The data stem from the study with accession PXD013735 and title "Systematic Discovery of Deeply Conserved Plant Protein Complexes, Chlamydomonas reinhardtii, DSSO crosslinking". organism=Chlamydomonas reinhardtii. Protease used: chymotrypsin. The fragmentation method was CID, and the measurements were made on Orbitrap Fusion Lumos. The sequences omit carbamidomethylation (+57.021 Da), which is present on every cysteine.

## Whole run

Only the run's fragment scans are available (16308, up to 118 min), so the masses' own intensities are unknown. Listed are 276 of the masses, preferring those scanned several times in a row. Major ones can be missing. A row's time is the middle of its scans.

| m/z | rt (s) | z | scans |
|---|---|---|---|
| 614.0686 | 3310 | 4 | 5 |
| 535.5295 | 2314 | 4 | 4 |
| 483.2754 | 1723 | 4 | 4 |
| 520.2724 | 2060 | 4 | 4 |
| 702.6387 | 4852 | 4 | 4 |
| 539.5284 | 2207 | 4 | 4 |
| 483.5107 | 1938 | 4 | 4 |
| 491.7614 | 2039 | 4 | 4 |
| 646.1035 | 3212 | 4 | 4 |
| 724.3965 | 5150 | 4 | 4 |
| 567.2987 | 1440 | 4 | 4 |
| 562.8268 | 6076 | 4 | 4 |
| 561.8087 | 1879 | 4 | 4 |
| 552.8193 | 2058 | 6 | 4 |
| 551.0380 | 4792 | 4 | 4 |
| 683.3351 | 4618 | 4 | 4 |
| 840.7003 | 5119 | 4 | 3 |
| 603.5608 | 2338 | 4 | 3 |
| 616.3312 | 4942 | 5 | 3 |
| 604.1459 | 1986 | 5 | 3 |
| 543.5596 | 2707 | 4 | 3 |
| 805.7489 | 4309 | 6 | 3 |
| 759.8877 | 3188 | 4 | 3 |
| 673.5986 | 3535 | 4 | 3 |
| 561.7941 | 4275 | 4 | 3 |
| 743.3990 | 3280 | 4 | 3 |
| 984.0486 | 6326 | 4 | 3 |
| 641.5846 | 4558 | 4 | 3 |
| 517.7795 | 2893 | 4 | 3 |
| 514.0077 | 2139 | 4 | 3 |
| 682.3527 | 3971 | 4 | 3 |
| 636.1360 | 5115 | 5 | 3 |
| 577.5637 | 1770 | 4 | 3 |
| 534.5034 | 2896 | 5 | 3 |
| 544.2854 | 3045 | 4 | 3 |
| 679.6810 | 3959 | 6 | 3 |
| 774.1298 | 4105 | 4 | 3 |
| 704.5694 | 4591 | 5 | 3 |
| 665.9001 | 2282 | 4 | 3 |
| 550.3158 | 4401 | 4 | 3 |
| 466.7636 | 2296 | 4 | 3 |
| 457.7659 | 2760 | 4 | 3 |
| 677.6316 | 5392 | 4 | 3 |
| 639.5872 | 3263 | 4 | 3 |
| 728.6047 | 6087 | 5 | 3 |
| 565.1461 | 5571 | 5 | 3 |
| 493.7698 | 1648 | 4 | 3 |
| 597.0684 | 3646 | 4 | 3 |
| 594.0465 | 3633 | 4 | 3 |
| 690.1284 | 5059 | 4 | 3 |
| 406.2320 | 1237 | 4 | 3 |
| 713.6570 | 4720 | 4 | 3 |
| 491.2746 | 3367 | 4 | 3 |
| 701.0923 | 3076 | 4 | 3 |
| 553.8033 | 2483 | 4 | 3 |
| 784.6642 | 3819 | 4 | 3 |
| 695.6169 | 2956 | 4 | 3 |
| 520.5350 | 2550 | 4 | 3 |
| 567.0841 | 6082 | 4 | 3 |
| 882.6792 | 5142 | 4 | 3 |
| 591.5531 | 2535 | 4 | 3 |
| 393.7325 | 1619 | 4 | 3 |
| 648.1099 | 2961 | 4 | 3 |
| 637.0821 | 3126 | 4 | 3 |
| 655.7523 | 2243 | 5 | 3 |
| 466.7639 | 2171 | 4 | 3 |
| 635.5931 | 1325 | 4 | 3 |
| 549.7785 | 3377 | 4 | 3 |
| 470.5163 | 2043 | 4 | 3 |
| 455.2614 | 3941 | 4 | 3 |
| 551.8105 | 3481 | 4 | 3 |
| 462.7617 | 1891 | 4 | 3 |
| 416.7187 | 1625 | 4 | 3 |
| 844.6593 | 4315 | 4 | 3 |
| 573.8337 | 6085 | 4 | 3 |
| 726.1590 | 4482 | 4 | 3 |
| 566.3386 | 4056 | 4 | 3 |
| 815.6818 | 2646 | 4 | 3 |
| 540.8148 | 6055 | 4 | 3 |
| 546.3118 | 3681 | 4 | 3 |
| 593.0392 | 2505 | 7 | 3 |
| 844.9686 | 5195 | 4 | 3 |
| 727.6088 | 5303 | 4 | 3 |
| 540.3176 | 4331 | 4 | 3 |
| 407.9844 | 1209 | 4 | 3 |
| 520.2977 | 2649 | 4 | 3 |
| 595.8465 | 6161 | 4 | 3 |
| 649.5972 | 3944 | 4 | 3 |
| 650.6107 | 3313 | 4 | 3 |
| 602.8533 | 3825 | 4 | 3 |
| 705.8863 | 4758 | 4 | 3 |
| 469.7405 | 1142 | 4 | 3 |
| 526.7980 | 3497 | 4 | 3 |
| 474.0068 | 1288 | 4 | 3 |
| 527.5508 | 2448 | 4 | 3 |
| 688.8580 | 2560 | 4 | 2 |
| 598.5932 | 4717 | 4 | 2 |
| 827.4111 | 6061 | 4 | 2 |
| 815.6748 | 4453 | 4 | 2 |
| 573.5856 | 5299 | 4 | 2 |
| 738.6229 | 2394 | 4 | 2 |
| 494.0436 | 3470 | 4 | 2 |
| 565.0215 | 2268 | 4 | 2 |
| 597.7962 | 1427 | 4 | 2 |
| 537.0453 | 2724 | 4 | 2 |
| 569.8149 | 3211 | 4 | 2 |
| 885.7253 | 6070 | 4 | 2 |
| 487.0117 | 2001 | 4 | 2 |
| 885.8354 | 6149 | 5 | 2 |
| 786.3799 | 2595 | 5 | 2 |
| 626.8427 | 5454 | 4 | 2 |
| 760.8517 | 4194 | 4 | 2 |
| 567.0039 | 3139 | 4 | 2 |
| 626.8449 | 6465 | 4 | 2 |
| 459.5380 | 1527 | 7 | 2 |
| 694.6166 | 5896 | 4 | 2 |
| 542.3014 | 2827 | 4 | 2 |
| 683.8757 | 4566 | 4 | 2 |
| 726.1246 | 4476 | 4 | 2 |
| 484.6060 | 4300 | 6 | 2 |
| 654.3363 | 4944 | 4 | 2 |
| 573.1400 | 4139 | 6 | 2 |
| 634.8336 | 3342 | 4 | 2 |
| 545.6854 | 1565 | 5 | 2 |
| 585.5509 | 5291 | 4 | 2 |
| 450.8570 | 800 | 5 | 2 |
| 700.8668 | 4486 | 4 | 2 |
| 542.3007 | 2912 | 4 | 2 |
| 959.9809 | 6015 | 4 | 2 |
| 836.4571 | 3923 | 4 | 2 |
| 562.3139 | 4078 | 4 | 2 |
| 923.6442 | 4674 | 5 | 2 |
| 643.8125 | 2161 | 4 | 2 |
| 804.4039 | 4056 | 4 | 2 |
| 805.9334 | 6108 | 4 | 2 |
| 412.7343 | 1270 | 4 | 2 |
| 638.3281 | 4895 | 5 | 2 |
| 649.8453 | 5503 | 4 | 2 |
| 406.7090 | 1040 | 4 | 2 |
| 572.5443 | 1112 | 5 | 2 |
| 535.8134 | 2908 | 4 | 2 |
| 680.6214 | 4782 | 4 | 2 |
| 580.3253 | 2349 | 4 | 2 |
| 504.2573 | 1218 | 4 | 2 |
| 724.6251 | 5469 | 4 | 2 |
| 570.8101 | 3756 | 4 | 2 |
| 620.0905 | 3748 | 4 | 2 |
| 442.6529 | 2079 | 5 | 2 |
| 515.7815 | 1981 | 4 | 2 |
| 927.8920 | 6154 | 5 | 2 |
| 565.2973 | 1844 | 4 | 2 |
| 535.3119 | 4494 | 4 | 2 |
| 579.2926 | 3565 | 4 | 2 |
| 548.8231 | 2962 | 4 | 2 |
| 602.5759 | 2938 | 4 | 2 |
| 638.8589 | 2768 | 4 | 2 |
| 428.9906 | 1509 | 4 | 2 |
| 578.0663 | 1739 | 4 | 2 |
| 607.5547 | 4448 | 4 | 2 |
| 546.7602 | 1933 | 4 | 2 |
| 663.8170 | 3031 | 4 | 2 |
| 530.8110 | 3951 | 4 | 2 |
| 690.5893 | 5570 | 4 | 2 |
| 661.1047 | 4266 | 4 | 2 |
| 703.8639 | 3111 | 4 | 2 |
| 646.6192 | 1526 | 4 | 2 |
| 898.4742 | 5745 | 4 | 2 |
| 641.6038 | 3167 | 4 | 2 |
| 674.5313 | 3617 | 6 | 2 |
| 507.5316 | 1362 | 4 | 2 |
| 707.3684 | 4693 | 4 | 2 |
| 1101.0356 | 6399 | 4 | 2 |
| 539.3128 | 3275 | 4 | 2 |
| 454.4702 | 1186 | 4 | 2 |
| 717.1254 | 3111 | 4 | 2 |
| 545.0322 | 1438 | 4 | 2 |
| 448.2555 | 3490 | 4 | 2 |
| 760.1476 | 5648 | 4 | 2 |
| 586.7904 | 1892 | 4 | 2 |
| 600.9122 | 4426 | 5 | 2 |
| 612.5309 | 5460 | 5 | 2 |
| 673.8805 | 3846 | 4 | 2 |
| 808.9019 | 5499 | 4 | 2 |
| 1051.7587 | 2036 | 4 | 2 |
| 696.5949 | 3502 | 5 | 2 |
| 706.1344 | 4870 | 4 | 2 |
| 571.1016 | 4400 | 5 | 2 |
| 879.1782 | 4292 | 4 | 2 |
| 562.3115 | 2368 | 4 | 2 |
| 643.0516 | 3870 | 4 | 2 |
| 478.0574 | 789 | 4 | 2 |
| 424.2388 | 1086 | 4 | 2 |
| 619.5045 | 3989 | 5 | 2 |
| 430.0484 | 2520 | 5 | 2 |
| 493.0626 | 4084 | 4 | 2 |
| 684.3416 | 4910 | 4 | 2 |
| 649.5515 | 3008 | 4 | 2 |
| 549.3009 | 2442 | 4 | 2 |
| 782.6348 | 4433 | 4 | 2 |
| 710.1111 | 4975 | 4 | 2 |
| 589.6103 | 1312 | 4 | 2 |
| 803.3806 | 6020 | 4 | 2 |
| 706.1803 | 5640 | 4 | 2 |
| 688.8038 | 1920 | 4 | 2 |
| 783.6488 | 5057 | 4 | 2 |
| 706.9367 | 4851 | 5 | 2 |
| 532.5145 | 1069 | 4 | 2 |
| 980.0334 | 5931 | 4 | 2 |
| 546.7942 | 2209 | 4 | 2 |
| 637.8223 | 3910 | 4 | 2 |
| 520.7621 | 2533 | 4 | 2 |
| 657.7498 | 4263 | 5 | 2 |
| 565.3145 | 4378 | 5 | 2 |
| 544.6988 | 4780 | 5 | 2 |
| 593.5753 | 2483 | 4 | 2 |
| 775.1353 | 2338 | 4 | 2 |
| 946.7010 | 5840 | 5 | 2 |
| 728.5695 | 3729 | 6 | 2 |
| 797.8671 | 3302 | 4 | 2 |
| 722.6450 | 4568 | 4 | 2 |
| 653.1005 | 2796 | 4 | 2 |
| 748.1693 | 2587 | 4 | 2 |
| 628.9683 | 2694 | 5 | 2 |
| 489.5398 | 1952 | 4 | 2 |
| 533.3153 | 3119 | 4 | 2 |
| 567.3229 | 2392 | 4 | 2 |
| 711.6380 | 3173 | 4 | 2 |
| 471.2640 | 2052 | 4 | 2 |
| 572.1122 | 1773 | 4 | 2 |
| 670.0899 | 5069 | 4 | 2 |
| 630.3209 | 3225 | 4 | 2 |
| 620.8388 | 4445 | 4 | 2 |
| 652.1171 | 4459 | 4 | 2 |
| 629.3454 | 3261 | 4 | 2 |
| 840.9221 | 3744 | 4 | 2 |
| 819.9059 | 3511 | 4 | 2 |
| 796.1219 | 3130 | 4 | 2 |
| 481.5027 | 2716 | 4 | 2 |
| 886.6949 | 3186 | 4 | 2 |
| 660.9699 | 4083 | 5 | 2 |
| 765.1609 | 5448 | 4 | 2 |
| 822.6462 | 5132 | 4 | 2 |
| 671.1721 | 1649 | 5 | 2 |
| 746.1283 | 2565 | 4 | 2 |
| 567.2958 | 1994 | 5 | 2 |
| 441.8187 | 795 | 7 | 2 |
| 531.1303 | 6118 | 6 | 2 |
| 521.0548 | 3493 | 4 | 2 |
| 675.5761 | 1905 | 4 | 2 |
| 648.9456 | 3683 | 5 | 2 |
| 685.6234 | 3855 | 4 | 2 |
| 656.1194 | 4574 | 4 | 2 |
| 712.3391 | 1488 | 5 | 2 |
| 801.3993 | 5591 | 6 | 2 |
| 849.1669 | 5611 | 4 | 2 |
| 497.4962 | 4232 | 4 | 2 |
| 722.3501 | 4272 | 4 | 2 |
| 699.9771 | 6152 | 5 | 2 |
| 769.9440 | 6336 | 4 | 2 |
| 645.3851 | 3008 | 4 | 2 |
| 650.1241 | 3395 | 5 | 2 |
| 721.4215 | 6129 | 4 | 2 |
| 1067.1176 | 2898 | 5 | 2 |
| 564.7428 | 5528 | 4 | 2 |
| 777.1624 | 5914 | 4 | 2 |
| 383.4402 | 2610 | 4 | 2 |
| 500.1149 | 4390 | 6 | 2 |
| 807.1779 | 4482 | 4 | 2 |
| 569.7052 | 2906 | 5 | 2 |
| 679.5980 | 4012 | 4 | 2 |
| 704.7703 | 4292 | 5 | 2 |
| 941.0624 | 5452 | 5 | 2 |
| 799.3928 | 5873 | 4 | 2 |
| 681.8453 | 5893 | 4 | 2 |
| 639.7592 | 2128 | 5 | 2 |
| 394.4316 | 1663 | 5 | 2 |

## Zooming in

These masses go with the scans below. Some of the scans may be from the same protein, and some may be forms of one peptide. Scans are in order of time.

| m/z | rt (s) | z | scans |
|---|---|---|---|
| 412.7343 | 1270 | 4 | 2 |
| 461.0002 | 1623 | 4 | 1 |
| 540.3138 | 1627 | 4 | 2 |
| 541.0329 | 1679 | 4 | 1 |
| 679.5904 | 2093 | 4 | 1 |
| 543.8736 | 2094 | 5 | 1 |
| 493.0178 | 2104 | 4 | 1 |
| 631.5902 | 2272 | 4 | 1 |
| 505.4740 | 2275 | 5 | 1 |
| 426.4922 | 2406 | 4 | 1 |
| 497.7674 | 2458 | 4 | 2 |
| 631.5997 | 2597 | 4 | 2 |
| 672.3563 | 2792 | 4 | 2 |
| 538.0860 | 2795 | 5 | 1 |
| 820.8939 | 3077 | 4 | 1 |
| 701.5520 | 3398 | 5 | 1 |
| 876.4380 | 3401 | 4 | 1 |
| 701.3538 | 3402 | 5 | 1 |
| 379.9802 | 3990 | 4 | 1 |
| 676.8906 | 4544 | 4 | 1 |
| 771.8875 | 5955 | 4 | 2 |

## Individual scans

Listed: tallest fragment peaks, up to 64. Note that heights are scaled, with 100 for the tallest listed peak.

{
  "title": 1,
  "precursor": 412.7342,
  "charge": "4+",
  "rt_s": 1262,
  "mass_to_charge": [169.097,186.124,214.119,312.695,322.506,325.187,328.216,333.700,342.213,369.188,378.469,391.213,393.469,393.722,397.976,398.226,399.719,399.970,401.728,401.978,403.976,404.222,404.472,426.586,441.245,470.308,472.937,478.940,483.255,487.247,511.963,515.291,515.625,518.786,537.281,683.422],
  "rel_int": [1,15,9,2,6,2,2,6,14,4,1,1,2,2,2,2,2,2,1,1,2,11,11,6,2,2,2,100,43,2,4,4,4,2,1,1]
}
Likeliest peptide: NVLRVTPSGSSAKKGF [90%]
Protein: Small ribosomal subunit protein uS17 N-terminal domain-containing protein (CHLRE_12g514500v5, A8JHC3)
Peaks accounted for:
* 186.124 = a2+
* 214.119 = b2+
* 322.506 = y10+++
* 333.700 = b6-NH3++
* 342.213 = b6++
* 391.213 = y8++
* 441.245 = y13+++
* 470.308 = internal LRVT
* 478.940 = y14+++
* 483.255 = y10++
* 511.963 = y15+++
* 683.422 = b6+

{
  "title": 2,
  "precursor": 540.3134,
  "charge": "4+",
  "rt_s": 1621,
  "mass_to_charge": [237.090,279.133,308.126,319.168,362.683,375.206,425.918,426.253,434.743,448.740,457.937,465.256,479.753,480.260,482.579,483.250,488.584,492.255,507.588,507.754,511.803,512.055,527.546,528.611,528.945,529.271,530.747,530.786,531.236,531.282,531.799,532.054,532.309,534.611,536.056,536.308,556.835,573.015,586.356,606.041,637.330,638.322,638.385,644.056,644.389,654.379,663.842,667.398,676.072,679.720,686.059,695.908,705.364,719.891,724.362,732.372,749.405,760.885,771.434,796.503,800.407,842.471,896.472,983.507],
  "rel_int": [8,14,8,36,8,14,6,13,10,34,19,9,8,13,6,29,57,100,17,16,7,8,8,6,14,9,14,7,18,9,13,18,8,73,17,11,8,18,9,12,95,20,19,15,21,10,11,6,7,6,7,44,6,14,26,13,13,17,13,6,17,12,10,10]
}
Likeliest peptide: NNNVLSKIPKAQPPAPKKVD [90%]
Protein: Reticulon-like protein (CHLRE_06g308950v5, A0A2K3DRI8)
Peaks accounted for:
* 425.918 = y12+++
* 426.253 = y8++
* 511.803 = y19++++
* 512.055 = y19++++ isotope
* 536.056 = precursor-NH3++++
* 536.308 = precursor-NH3++++ isotope
* 573.015 = y16+++
* 586.356 = y5+
* 606.041 = y17+++
* 638.385 = y12++
* 644.056 = y18+++
* 644.389 = y18+++ isotope
* 654.379 = b12++

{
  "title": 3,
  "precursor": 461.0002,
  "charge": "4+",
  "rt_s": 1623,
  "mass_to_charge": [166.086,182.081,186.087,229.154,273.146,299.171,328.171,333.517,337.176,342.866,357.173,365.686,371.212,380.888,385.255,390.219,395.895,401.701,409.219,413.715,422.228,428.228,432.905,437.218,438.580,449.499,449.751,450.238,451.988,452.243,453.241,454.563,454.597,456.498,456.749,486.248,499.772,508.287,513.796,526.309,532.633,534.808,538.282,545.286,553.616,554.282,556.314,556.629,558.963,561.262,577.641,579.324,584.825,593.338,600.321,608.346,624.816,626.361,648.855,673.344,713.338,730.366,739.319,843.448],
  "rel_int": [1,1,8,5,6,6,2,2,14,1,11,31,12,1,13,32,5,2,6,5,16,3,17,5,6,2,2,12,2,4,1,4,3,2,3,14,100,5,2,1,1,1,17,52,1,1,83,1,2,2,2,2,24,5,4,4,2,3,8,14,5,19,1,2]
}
Likeliest peptide: RVREGDSVVIGQCRPL [90%]
Protein: Small ribosomal subunit protein uS17 N-terminal domain-containing protein (CHLRE_12g514500v5, A8JHC3)
Peaks accounted for:
* 186.087 = internal GQ
* 229.154 = y2+
* 273.146 = y4++
* 299.171 = internal IGQ
* 333.517 = b9+++
* 337.176 = y5++
* 357.173 = y6-NH3++
* 365.686 = y6++
* 371.212 = b10+++
* 385.255 = y3+
* 390.219 = b11+++
* 413.715 = y7-NH3++
* 422.228 = y7++
* 432.905 = b12+++
* 450.238 = b8++
* 456.498 = precursor-H2O++++
* 456.749 = precursor-H2O++++ isotope
* 486.248 = b13+++
* 499.772 = b9++
* 538.282 = b14+++
* 545.286 = y4+
* 556.314 = b10++
* 584.825 = b11++
* 648.855 = b12++
* 673.344 = y5+
* 713.338 = y6-NH3+
* 730.366 = y6+
* 843.448 = y7+

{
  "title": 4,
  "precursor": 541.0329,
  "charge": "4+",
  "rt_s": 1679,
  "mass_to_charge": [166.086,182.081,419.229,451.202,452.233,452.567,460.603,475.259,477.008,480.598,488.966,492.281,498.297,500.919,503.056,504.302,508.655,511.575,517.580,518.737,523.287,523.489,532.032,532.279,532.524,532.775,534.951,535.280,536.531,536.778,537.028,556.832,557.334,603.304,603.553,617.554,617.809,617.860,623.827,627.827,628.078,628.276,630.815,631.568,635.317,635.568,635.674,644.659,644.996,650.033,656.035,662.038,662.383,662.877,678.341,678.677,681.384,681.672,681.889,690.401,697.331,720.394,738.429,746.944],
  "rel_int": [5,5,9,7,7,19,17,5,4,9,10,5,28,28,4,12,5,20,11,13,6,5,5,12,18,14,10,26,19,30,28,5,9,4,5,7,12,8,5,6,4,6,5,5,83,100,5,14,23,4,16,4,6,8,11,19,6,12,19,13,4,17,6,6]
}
Likeliest peptide: KTPKEAIEGHYIDKKCPF [90%]
Protein: Small ribosomal subunit protein uS17 N-terminal domain-containing protein (CHLRE_12g514500v5, A8JHC3)
Peaks accounted for:
* 166.086 = y1+
* 536.531 = precursor-H2O++++
* 536.778 = precursor-NH3++++
* 537.028 = precursor-NH3++++ isotope
* 627.827 = b11++
* 644.659 = y16+++
* 644.996 = y16+++ isotope
* 678.341 = y17+++
* 678.677 = y17+++ isotope
* 697.331 = y11++

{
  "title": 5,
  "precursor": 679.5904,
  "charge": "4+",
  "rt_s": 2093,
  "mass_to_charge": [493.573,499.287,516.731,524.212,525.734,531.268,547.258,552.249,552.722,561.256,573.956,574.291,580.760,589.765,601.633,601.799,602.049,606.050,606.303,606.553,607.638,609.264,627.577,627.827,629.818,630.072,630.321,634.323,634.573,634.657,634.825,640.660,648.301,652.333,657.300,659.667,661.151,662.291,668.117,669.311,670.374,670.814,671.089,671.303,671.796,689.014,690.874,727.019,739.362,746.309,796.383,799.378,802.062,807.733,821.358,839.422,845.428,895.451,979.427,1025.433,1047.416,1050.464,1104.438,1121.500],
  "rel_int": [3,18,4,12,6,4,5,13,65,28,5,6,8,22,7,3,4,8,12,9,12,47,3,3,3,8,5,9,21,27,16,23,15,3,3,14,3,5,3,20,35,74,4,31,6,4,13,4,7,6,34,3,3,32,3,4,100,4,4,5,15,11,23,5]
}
Likeliest peptide: VRSADGDEGGRHQLIGATVGSDNKLY [90%]
Protein: Oxygen-evolving enhancer protein 2, chloroplastic (PSBP, P11471)
Peaks accounted for:
* 493.573 = b14+++
* 531.268 = b15+++
* 573.956 = b17+++
* 574.291 = b17+++ isotope
* 607.638 = b18+++
* 634.323 = y5-H2O+
* 640.660 = b19+++
* 652.333 = y5+
* 659.667 = b20+++
* 727.019 = b22+++
* 739.362 = y6+
* 796.383 = y7+
* 807.733 = b24+++
* 845.428 = b25+++
* 895.451 = y8+

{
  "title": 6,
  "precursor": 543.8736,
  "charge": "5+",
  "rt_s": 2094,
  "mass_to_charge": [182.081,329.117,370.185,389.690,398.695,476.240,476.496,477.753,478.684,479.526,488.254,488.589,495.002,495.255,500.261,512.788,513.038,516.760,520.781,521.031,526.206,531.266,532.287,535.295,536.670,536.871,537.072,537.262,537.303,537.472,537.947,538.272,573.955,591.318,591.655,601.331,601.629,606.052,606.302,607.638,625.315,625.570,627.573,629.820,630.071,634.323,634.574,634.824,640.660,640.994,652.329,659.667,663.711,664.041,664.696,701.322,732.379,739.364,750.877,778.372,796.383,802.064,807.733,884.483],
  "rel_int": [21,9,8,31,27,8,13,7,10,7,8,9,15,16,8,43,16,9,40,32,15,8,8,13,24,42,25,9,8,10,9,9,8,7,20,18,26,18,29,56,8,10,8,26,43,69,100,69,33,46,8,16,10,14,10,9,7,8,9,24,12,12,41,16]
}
The same neutral mass as scan 5, in a different charge state and at about the same time. Recurring here: scan 5's b17+++, b18+++, b19+++, b20+++, b24+++, y5+, y6+ and y7+.
Likeliest peptide: VRSADGDEGGRHQLIGATVGSDNKLY [90%]
Protein: Oxygen-evolving enhancer protein 2, chloroplastic (PSBP, P11471)
Peaks accounted for:
* 182.081 = y1+
* 370.185 = y6++
* 389.690 = y7-H2O++
* 398.695 = y7++
* 531.266 = b15+++
* 537.303 = y4+
* 573.955 = b17+++
* 591.318 = y16+++
* 607.638 = b18+++
* 634.323 = y5-H2O+
* 640.660 = b19+++
* 640.994 = b19+++ isotope
* 652.329 = y5+
* 659.667 = b20+++
* 701.322 = b7+
* 739.364 = y6+
* 778.372 = y7-H2O+
* 796.383 = y7+
* 807.733 = b24+++

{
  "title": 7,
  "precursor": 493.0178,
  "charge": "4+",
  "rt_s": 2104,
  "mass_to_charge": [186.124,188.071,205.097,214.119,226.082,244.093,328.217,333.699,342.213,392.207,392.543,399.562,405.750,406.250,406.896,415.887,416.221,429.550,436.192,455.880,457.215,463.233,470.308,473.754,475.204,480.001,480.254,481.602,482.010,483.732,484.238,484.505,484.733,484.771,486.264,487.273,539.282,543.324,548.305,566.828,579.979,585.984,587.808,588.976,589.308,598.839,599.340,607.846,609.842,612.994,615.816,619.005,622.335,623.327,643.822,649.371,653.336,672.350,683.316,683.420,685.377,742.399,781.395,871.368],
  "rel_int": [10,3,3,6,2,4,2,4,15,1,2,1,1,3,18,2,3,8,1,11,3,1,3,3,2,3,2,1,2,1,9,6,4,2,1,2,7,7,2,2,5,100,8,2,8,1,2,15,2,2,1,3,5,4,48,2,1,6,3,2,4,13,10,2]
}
Against scan 1, this peptide measures about 321.13 Da heavier. Recurring here: that scan's b2+, b6+ and b6++. Shifted by that mass, divided by the ion's charge: that scan's y10++ to 643.822 (y13++ here), y10+++ to 429.550 (y13+++ here), y14+++ to 585.984 (y17+++ here), y15+++ to 619.005 (y18+++ here).
Likeliest peptide: NVLRVTPSGSSAKKGFSSF [90%]
Protein: Small ribosomal subunit protein uS17 N-terminal domain-containing protein (CHLRE_12g514500v5, A8JHC3)
Peaks accounted for:
* 186.124 = a2+
* 205.097 = internal GF
* 214.119 = b2+
* 333.699 = b6-NH3++
* 342.213 = b6++
* 392.207 = y7-NH3++
* 429.550 = y13+++
* 463.233 = y14+++
* 470.308 = internal LRVT
* 585.984 = y17+++
* 619.005 = y18+++
* 643.822 = y13++
* 649.371 = b13++
* 683.420 = b6+

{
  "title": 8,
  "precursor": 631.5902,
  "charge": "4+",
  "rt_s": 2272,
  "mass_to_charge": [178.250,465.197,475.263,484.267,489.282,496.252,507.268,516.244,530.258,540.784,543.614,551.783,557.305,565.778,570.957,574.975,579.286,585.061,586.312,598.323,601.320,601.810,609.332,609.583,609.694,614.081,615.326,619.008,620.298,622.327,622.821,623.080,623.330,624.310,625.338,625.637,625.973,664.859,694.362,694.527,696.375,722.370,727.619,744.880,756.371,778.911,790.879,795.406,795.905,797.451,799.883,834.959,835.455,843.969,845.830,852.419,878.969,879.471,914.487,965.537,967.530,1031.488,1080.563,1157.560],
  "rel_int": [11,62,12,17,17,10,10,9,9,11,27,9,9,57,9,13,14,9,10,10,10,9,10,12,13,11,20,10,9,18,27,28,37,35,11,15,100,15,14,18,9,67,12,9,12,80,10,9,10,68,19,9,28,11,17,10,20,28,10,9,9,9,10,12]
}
Likeliest peptide: APNRVSAASLLDVSTTTDKKGKTY [90%]
Protein: Oxygen-evolving enhancer protein 2, chloroplastic (PSBP, P11471)
Peaks accounted for:
* 475.263 = b10-H2O++
* 484.267 = b10++
* 557.305 = y15+++
* 586.312 = y16+++
* 598.323 = b12++
* 615.326 = y11++
* 625.338 = b6+
* 664.859 = y12++
* 696.375 = b7+
* 722.370 = y13++
* 778.911 = y14++
* 835.455 = y15++
* 878.969 = y16++
* 879.471 = y16++ isotope
* 914.487 = y17++
* 967.530 = b10+

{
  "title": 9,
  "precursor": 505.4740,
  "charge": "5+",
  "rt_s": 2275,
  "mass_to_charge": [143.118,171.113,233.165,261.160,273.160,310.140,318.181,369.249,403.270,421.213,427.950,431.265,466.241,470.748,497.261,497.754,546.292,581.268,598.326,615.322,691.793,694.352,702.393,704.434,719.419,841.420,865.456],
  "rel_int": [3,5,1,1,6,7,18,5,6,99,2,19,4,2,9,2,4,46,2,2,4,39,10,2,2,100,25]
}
Likeliest peptide: APNRVSAASLLDVSTTTDKKGKTY [60%]
Protein: Oxygen-evolving enhancer protein 2, chloroplastic (PSBP, P11471), if the peptide is right
Peaks accounted for:
* 598.326 = b12++
* 615.322 = y11++

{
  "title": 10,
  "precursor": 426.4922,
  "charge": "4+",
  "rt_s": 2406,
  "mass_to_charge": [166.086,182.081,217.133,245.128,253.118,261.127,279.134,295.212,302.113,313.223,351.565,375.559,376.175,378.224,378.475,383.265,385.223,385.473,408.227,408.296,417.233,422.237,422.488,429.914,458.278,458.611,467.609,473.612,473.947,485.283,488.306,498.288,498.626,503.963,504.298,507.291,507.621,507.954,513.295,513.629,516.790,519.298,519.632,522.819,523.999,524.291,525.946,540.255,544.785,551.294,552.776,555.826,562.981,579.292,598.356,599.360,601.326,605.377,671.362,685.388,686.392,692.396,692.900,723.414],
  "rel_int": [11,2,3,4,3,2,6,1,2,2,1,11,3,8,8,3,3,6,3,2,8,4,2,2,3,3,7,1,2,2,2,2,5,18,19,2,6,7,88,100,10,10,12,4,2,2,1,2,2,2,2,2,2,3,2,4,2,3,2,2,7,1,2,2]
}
Likeliest peptide: NRTIIVRRDYLHF [90%]
Protein: Small ribosomal subunit protein uS17 N-terminal domain-containing protein (CHLRE_12g514500v5, A8JHC3)
Peaks accounted for:
* 166.086 = y1+
* 375.559 = b9+++
* 422.237 = precursor-NH3++++
* 422.488 = precursor-NH3++++ isotope
* 429.914 = b10+++
* 467.609 = b11+++
* 485.283 = b4+
* 513.295 = b12+++
* 513.629 = b12+++ isotope
* 544.785 = y8-NH3++
* 579.292 = y4+
* 601.326 = y9-NH3++
* 692.396 = b11-NH3++
* 692.900 = b11-NH3++ isotope

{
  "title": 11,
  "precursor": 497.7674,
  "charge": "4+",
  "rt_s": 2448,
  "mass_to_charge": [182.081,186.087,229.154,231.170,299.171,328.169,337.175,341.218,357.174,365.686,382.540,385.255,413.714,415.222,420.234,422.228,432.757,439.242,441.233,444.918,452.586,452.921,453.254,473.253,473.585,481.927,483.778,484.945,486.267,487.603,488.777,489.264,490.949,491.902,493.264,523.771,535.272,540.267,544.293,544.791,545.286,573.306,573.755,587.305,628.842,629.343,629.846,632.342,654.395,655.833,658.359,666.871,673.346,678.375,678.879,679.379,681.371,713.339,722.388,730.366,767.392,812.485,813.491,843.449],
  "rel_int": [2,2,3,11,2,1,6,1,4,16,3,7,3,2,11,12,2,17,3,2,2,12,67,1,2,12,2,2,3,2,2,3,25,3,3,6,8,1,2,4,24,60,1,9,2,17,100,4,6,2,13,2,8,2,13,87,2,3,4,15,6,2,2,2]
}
Relative to scan 3, this peptide measures about 147.07 Da heavier. Recurring here: scan 3's y3+, y4+, y5+, y5++, y6+, y6++, y7+ and y7++. Shifted by that mass, divided by the ion's charge: scan 3's b8++ to 523.771 (b9++ here), b9++ to 573.306 (b10++ here), b9+++ to 382.540 (b10+++ here), b10++ to 629.846 (b11++ here), b10+++ to 420.234 (b11+++ here).
Likeliest peptide: FRVREGDSVVIGQCRPL [90%]
Protein: Small ribosomal subunit protein uS17 N-terminal domain-containing protein (CHLRE_12g514500v5, A8JHC3)
Peaks accounted for:
* 186.087 = internal GQ
* 229.154 = y2+
* 299.171 = internal IGQ
* 337.175 = y5++
* 357.174 = y6-NH3++
* 365.686 = y6++
* 382.540 = b10+++
* 385.255 = y3+
* 413.714 = y7-NH3++
* 420.234 = b11+++
* 422.228 = y7++
* 439.242 = b12+++
* 481.927 = b13+++
* 493.264 = precursor-H2O++++
* 523.771 = b9++
* 535.272 = b14+++
* 545.286 = y4+
* 573.306 = b10++
* 587.305 = b15+++
* 629.846 = b11++
* 658.359 = b12++
* 673.346 = y5+
* 713.339 = y6-NH3+
* 722.388 = b13++
* 730.366 = y6+
* 843.449 = y7+

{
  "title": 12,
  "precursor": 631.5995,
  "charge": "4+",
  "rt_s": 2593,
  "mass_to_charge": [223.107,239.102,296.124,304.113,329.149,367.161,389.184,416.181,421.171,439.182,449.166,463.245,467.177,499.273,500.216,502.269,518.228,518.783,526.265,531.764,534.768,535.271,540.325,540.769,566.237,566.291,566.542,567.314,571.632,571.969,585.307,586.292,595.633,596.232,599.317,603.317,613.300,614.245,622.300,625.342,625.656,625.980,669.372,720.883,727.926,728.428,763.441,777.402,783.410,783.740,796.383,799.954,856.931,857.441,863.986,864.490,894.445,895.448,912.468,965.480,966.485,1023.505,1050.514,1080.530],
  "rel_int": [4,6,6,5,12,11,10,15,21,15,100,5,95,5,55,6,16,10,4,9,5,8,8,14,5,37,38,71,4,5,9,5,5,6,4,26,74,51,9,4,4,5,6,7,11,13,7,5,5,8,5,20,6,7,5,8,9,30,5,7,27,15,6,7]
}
Likeliest peptide: NRGLVEQQGSPTEIIKRPRTPF [60%]
Protein: Chloroplast ATP-binding protein (Sabc, Q6QJE1), if the peptide is right
Peaks accounted for:
* 463.245 = b8++
* 526.265 = b10-H2O++
* 535.271 = b10++
* 540.325 = b5+
* 669.372 = b6+
* 727.926 = y12++
* 728.428 = y12++ isotope
* 799.954 = y14++
* 863.986 = y15++
* 864.490 = y15++ isotope
* 965.480 = b9-NH3+

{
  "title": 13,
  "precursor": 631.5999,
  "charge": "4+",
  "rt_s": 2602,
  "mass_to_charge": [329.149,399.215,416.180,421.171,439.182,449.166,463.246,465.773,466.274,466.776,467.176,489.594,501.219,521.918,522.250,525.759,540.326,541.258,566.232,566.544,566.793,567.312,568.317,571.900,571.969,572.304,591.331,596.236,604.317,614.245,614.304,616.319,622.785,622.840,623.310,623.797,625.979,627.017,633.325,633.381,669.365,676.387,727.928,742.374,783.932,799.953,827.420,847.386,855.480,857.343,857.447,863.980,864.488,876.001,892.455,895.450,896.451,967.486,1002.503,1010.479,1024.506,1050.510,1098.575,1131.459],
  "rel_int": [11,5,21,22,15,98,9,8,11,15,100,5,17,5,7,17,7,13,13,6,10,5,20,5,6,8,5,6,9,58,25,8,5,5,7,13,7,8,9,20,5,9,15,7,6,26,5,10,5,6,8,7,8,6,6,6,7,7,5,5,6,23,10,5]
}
Likeliest peptide: NRGLVEQQGSPTEIIKRPRTPF [60%]
Protein: Chloroplast ATP-binding protein (Sabc, Q6QJE1), if the peptide is right
Peaks accounted for:
* 399.215 = b7++
* 463.246 = b8++
* 540.326 = b5+
* 669.365 = b6+
* 727.928 = y12++
* 799.953 = y14++
* 855.480 = y15-NH3++
* 863.980 = y15++
* 864.488 = y15++ isotope

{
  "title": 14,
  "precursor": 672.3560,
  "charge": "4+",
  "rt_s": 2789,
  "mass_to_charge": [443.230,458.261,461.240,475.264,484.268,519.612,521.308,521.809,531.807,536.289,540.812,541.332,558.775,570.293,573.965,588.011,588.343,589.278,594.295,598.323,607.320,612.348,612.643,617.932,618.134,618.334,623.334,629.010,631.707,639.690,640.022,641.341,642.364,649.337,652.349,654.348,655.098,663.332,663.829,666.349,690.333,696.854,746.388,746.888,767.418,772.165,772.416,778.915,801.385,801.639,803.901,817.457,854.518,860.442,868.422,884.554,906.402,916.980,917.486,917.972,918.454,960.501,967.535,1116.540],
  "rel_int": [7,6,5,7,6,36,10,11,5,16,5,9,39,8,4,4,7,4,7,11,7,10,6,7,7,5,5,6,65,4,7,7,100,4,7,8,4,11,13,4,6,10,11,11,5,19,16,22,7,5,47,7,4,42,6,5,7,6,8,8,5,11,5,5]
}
Compared with scan 8, the neutral mass is about 163.06 Da heavier. The peaks in common include scan 8's b10+, b10++ and b12++. Moved by the same mass, divided by the ion's charge: scan 8's y11++ to 696.854 (y12++ here), y12++ to 746.388 (y13++ here), y13++ to 803.901 (y14++ here), y14++ to 860.442 (y15++ here), y15++ to 916.980 (y16++ here).
Likeliest peptide: APNRVSAASLLDVSTTTDKKGKTYY [90%]
Protein: Oxygen-evolving enhancer protein 2, chloroplastic (PSBP, P11471)
Peaks accounted for:
* 475.264 = b10-H2O++
* 484.268 = b10++
* 531.807 = b11-H2O++
* 540.812 = b11++
* 573.965 = y15+++
* 594.295 = y10-NH3++
* 598.323 = b12++
* 696.854 = y12++
* 746.388 = y13++
* 746.888 = y13++ isotope
* 767.418 = b8+
* 803.901 = y14++
* 860.442 = y15++
* 916.980 = y16++
* 917.486 = y16++ isotope
* 960.501 = y17++
* 967.535 = b10+

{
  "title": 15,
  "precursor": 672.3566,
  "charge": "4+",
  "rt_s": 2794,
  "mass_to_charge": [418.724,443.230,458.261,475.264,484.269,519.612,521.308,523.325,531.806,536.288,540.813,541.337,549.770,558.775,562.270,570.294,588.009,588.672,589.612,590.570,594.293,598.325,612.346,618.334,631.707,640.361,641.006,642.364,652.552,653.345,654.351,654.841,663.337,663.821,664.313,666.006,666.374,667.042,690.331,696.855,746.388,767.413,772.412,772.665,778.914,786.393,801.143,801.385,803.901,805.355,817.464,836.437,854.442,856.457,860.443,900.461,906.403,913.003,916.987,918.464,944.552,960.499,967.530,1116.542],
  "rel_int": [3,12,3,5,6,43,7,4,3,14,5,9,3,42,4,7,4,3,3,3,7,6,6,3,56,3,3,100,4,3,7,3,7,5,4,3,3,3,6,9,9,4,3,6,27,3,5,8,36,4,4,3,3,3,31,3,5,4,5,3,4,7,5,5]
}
The same precursor as scan 14 and at about the same time. Shared peaks include that scan's b11++, b12++, y12++, y13++, y14++, y15++, y16++ and y17++.
Likeliest peptide: APNRVSAASLLDVSTTTDKKGKTYY [90%]
Protein: Oxygen-evolving enhancer protein 2, chloroplastic (PSBP, P11471)
Peaks accounted for:
* 418.724 = b9-H2O++
* 475.264 = b10-H2O++
* 484.269 = b10++
* 531.806 = b11-H2O++
* 540.813 = b11++
* 598.325 = b12++
* 653.345 = y11++
* 696.855 = y12++
* 746.388 = y13++
* 767.413 = b8+
* 803.901 = y14++
* 836.437 = b9-H2O+
* 854.442 = b9+
* 860.443 = y15++
* 900.461 = b18++
* 916.987 = y16++
* 960.499 = y17++
* 967.530 = b10+

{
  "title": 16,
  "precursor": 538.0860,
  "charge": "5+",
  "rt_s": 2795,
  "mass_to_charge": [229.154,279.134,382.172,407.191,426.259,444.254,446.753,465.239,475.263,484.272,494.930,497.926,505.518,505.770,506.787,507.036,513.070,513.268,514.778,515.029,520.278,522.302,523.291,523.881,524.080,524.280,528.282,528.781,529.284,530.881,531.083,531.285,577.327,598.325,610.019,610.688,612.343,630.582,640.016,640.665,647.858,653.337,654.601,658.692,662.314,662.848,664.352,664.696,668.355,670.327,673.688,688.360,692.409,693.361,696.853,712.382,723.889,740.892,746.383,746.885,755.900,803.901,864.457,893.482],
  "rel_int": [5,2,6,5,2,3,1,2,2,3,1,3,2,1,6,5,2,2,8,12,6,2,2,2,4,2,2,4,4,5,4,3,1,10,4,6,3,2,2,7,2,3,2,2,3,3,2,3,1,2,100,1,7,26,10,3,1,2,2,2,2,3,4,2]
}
The same neutral mass as scan 14, at another charge and at about the same time. Recurring here: that scan's b10++, b12++, y12++, y13++ and y14++.
Likeliest peptide: APNRVSAASLLDVSTTTDKKGKTYY [90%]
Protein: Oxygen-evolving enhancer protein 2, chloroplastic (PSBP, P11471)
Peaks accounted for:
* 279.134 = y4-NH3++
* 444.254 = y7++
* 475.263 = b10-H2O++
* 484.272 = b10++
* 497.926 = y13+++
* 523.881 = y24^5
* 524.080 = y24^5 isotope
* 524.280 = y24^5 2nd isotope
* 598.325 = b12++
* 640.665 = y17+++
* 647.858 = b13++
* 653.337 = y11++
* 664.352 = y18+++
* 696.853 = y12++
* 746.383 = y13++
* 746.885 = y13++ isotope
* 803.901 = y14++

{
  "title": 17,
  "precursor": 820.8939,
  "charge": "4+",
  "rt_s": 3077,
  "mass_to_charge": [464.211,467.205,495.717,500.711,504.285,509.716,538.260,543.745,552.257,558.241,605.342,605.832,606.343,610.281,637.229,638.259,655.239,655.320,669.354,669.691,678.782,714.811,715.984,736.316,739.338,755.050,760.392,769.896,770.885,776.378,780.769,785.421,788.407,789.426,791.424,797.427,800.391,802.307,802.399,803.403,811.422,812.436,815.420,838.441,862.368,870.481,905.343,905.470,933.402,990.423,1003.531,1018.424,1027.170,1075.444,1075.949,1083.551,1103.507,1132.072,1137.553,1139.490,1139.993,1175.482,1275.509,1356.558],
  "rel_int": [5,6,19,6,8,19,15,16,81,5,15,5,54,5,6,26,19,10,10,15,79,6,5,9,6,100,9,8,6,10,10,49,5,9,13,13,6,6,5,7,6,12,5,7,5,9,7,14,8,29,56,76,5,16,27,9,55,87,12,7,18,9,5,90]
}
Likeliest peptide: SDEGARECIPCPVGTITVSTPKGTSGPSRTY [60%]
Protein: Tyrosine-protein kinase ephrin type A/B receptor-like domain-containing protein (CHLRE_06g309900v5, A0A2K3DRK8), if the peptide is right
Peaks accounted for:
* 500.711 = b9-H2O++
* 509.716 = b9++
* 558.241 = b10++
* 638.259 = b11++
* 669.354 = y20+++
* 669.691 = y20+++ isotope
* 736.316 = b13++
* 755.050 = y22+++
* 769.896 = y15++
* 905.343 = b8+
* 905.470 = y18++
* 1003.531 = y20++
* 1018.424 = b9+
* 1083.551 = y21++
* 1132.072 = y22++
* 1275.509 = b11+

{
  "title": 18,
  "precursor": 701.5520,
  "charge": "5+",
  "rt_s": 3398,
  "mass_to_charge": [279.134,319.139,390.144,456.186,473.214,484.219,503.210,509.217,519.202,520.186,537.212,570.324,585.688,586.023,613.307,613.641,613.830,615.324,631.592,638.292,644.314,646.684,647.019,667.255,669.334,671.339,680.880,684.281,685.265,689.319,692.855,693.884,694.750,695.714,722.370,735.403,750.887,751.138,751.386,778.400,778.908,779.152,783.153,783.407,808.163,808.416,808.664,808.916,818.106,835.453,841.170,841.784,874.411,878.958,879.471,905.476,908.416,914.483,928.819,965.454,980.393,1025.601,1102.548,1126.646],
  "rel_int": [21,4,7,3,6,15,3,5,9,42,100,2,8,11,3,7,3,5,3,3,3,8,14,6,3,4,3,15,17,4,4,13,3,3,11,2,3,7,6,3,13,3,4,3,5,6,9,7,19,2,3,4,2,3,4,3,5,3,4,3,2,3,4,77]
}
Likeliest peptide: SGETQSEGGFAPNRVSAASLLDVSTTTDKKGKTY as its M+1 isotope [90%]
Protein: Oxygen-evolving enhancer protein 2, chloroplastic (PSBP, P11471)
Peaks accounted for:
* 503.210 = b5+
* 615.324 = y11++
* 695.714 = y20+++
* 722.370 = y13++
* 778.908 = y14++
* 818.106 = y23+++
* 835.453 = y15++
* 841.784 = y24+++
* 878.958 = y16++
* 905.476 = y17-H2O++
* 908.416 = b19-H2O++
* 914.483 = y17++
* 928.819 = y27+++
* 965.454 = b20-NH3++
* 980.393 = b10+

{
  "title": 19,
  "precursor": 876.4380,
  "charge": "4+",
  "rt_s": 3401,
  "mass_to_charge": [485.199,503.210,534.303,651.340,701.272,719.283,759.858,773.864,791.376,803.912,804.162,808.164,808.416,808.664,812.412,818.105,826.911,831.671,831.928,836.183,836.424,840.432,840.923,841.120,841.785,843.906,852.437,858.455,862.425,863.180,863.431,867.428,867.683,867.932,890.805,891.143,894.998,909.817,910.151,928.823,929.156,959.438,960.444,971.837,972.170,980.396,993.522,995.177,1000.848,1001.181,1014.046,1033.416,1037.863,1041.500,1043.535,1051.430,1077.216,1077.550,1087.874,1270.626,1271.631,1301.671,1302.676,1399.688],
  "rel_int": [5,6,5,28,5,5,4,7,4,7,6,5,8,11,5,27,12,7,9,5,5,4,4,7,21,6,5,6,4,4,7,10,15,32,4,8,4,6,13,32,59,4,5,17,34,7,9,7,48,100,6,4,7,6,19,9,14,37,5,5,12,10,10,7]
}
Likeliest peptide: SGETQSEGGFAPNRVSAASLLDVSTTTDKKGKTY [90%]
Protein: Oxygen-evolving enhancer protein 2, chloroplastic (PSBP, P11471)
Peaks accounted for:
* 485.199 = b5-H2O+
* 503.210 = b5+
* 701.272 = b7-H2O+
* 719.283 = b7+
* 808.164 = y31++++
* 808.416 = y31++++ isotope
* 808.664 = y31++++ 2nd isotope
* 818.105 = y23+++
* 841.785 = y24+++
* 890.805 = y25+++
* 891.143 = y25+++ isotope
* 909.817 = y26+++
* 910.151 = y26+++ isotope
* 928.823 = y27+++
* 929.156 = y27+++ isotope
* 971.837 = y28+++
* 972.170 = y28+++ isotope
* 980.396 = b10+
* 993.522 = y19++
* 1000.848 = y29+++
* 1001.181 = y29+++ isotope
* 1033.416 = b11-H2O+
* 1043.535 = y30+++
* 1051.430 = b11+
* 1077.216 = y31+++
* 1077.550 = y31+++ isotope

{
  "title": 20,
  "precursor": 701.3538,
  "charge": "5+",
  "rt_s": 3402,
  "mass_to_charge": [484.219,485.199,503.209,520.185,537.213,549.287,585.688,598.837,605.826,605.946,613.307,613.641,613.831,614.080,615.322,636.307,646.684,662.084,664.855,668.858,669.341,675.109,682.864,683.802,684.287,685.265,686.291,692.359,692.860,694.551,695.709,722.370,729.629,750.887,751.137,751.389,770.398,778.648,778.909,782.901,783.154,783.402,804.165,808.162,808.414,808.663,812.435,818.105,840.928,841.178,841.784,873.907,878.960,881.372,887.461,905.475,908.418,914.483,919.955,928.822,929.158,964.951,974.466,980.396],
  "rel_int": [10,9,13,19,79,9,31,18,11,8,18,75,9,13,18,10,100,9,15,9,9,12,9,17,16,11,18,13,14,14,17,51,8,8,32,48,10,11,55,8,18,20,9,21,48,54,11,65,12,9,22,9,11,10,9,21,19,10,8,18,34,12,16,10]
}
The same neutral mass as scan 19, at another charge and at about the same time. The peaks in common include scan 19's b5+, b10+, y23+++, y24+++ and y27+++.
Likeliest peptide: SGETQSEGGFAPNRVSAASLLDVSTTTDKKGKTY [90%]
Protein: Oxygen-evolving enhancer protein 2, chloroplastic (PSBP, P11471)
Peaks accounted for:
* 485.199 = b5-H2O+
* 503.209 = b5+
* 615.322 = y11++
* 664.855 = y12++
* 695.709 = y20+++
* 722.370 = y13++
* 770.398 = y14-NH3++
* 778.909 = y14++
* 818.105 = y23+++
* 841.784 = y24+++
* 873.907 = b18++
* 878.960 = y16++
* 905.475 = y17-H2O++
* 908.418 = b19-H2O++
* 914.483 = y17++
* 928.822 = y27+++
* 929.158 = y27+++ isotope
* 964.951 = b20-H2O++
* 980.396 = b10+

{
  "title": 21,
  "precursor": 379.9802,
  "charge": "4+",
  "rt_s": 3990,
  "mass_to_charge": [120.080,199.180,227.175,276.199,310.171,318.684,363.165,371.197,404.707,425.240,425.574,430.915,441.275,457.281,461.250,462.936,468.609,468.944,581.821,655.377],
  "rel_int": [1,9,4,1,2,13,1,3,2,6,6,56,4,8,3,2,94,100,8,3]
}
Likeliest peptide: IIKIQIGDKRWF [99%]
Protein: Oxygen-evolving enhancer protein 2, chloroplastic (PSBP, P11471)
Peaks accounted for:
* 120.080 = imm F
* 199.180 = a2+
* 227.175 = b2+
* 310.171 = y4-NH3++
* 318.684 = y4++
* 404.707 = y6++
* 430.915 = y10+++
* 441.275 = b8++
* 461.250 = y7++
* 468.609 = y11+++
* 468.944 = y11+++ isotope
* 581.821 = y9++

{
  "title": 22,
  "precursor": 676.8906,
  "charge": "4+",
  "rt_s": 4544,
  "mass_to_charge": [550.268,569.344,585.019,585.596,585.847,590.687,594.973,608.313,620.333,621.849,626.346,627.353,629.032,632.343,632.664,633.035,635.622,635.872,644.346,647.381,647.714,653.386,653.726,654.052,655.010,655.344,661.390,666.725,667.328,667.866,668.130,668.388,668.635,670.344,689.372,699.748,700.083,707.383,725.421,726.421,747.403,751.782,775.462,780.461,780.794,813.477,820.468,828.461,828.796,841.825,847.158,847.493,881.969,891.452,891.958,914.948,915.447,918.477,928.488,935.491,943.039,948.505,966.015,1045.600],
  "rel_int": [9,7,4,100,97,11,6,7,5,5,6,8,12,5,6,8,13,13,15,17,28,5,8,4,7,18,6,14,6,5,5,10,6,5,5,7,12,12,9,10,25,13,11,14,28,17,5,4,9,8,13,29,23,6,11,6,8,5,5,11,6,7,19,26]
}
Likeliest peptide: KLAGVYDPKKVIGVTSLDIVRANTF [90%]
Protein: malate dehydrogenase (MDH2, P93106)
Peaks accounted for:
* 590.687 = b17+++
* 608.313 = y5+
* 629.032 = b18+++
* 653.386 = y18+++
* 666.725 = b19+++
* 689.372 = y6-H2O+
* 699.748 = b20+++
* 700.083 = b20+++ isotope
* 707.383 = y6+
* 747.403 = b7+
* 751.782 = b21+++
* 775.462 = b22+++
* 813.477 = b23+++
* 820.468 = y7+
* 847.158 = b24+++
* 847.493 = b24+++ isotope
* 935.491 = y8+
* 943.039 = b18++

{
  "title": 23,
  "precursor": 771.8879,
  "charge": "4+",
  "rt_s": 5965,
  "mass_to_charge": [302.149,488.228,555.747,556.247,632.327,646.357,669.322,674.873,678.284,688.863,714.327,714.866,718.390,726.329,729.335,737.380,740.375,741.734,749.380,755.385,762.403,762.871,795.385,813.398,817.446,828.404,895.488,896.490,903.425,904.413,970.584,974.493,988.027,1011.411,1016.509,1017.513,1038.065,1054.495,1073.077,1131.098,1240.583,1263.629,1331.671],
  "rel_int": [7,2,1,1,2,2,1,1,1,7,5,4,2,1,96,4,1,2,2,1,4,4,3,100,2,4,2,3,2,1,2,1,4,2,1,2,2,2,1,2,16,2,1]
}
Likeliest peptide: RYEDNFDAVNNLVVIAQDTDKKAIADF [60%]
Protein: Oxygen-evolving enhancer protein 2, chloroplastic (PSBP, P11471), if the peptide is right
Peaks accounted for:
* 555.747 = b9++
* 556.247 = b9++ isotope
* 646.357 = y6-H2O+
* 678.284 = b5+
* 726.329 = b12++
* 817.446 = y15++
* 988.027 = y18++
* 1011.411 = b8+
* 1073.077 = y20++

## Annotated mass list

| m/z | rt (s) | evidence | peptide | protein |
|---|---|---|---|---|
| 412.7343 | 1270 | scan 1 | NVLRVTPSGSSAKKGF | Small ribosomal subunit protein uS17 N-terminal domain-containing protein (A8JHC3) |
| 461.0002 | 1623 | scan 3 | RVREGDSVVIGQCRPL | Small ribosomal subunit protein uS17 N-terminal domain-containing protein (A8JHC3) |
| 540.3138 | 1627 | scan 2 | NNNVLSKIPKAQPPAPKKVD | Reticulon-like protein (A0A2K3DRI8) |
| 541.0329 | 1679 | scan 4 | KTPKEAIEGHYIDKKCPF | Small ribosomal subunit protein uS17 N-terminal domain-containing protein (A8JHC3) |
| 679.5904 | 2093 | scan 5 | VRSADGDEGGRHQLIGATVGSDNKLY | PSBP |
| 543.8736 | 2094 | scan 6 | VRSADGDEGGRHQLIGATVGSDNKLY | PSBP |
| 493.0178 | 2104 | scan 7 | NVLRVTPSGSSAKKGFSSF | Small ribosomal subunit protein uS17 N-terminal domain-containing protein (A8JHC3) |
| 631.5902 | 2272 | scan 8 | APNRVSAASLLDVSTTTDKKGKTY | PSBP |
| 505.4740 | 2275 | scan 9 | APNRVSAASLLDVSTTTDKKGKTY (uncertain) | PSBP, if the peptide is right |
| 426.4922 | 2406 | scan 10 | NRTIIVRRDYLHF | Small ribosomal subunit protein uS17 N-terminal domain-containing protein (A8JHC3) |
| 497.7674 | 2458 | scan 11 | FRVREGDSVVIGQCRPL | Small ribosomal subunit protein uS17 N-terminal domain-containing protein (A8JHC3) |
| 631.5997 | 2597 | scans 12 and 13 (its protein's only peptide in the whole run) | NRGLVEQQGSPTEIIKRPRTPF (uncertain) | Sabc, if the peptide is right (rests on one peptide) |
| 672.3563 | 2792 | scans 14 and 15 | APNRVSAASLLDVSTTTDKKGKTYY | PSBP |
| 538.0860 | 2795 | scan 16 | APNRVSAASLLDVSTTTDKKGKTYY | PSBP |
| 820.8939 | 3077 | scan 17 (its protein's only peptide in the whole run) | SDEGARECIPCPVGTITVSTPKGTSGPSRTY (uncertain) | Tyrosine-protein kinase ephrin type A/B receptor-like domain-containing protein (A0A2K3DRK8), if the peptide is right (rests on one peptide) |
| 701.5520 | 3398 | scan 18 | SGETQSEGGFAPNRVSAASLLDVSTTTDKKGKTY as its M+1 isotope | PSBP |
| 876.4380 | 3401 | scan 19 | SGETQSEGGFAPNRVSAASLLDVSTTTDKKGKTY | PSBP |
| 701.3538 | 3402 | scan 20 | SGETQSEGGFAPNRVSAASLLDVSTTTDKKGKTY | PSBP |
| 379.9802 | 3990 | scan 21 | IIKIQIGDKRWF | PSBP |
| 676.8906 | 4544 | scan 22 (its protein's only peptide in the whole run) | KLAGVYDPKKVIGVTSLDIVRANTF | MDH2 (rests on one peptide) |
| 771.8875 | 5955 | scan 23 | RYEDNFDAVNNLVVIAQDTDKKAIADF (uncertain) | PSBP, if the peptide is right |

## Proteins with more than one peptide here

- Scans 1, 3, 4, 7, 10 and 11: 6 peptides of Small ribosomal subunit protein uS17 N-terminal domain-containing protein (CHLRE_12g514500v5, A8JHC3). These scans cover residues 43-60, 81-93, 115-131 and 138-156 of its 156 residues.
- Scans 5, 6, 8, 14, 15, 16, 18, 19, 20 and 21: 5 peptides of Oxygen-evolving enhancer protein 2, chloroplastic (PSBP, P11471). These scans cover residues 151-185 and 191-228 of its 245 residues. Scans 9 and 23 may belong here too.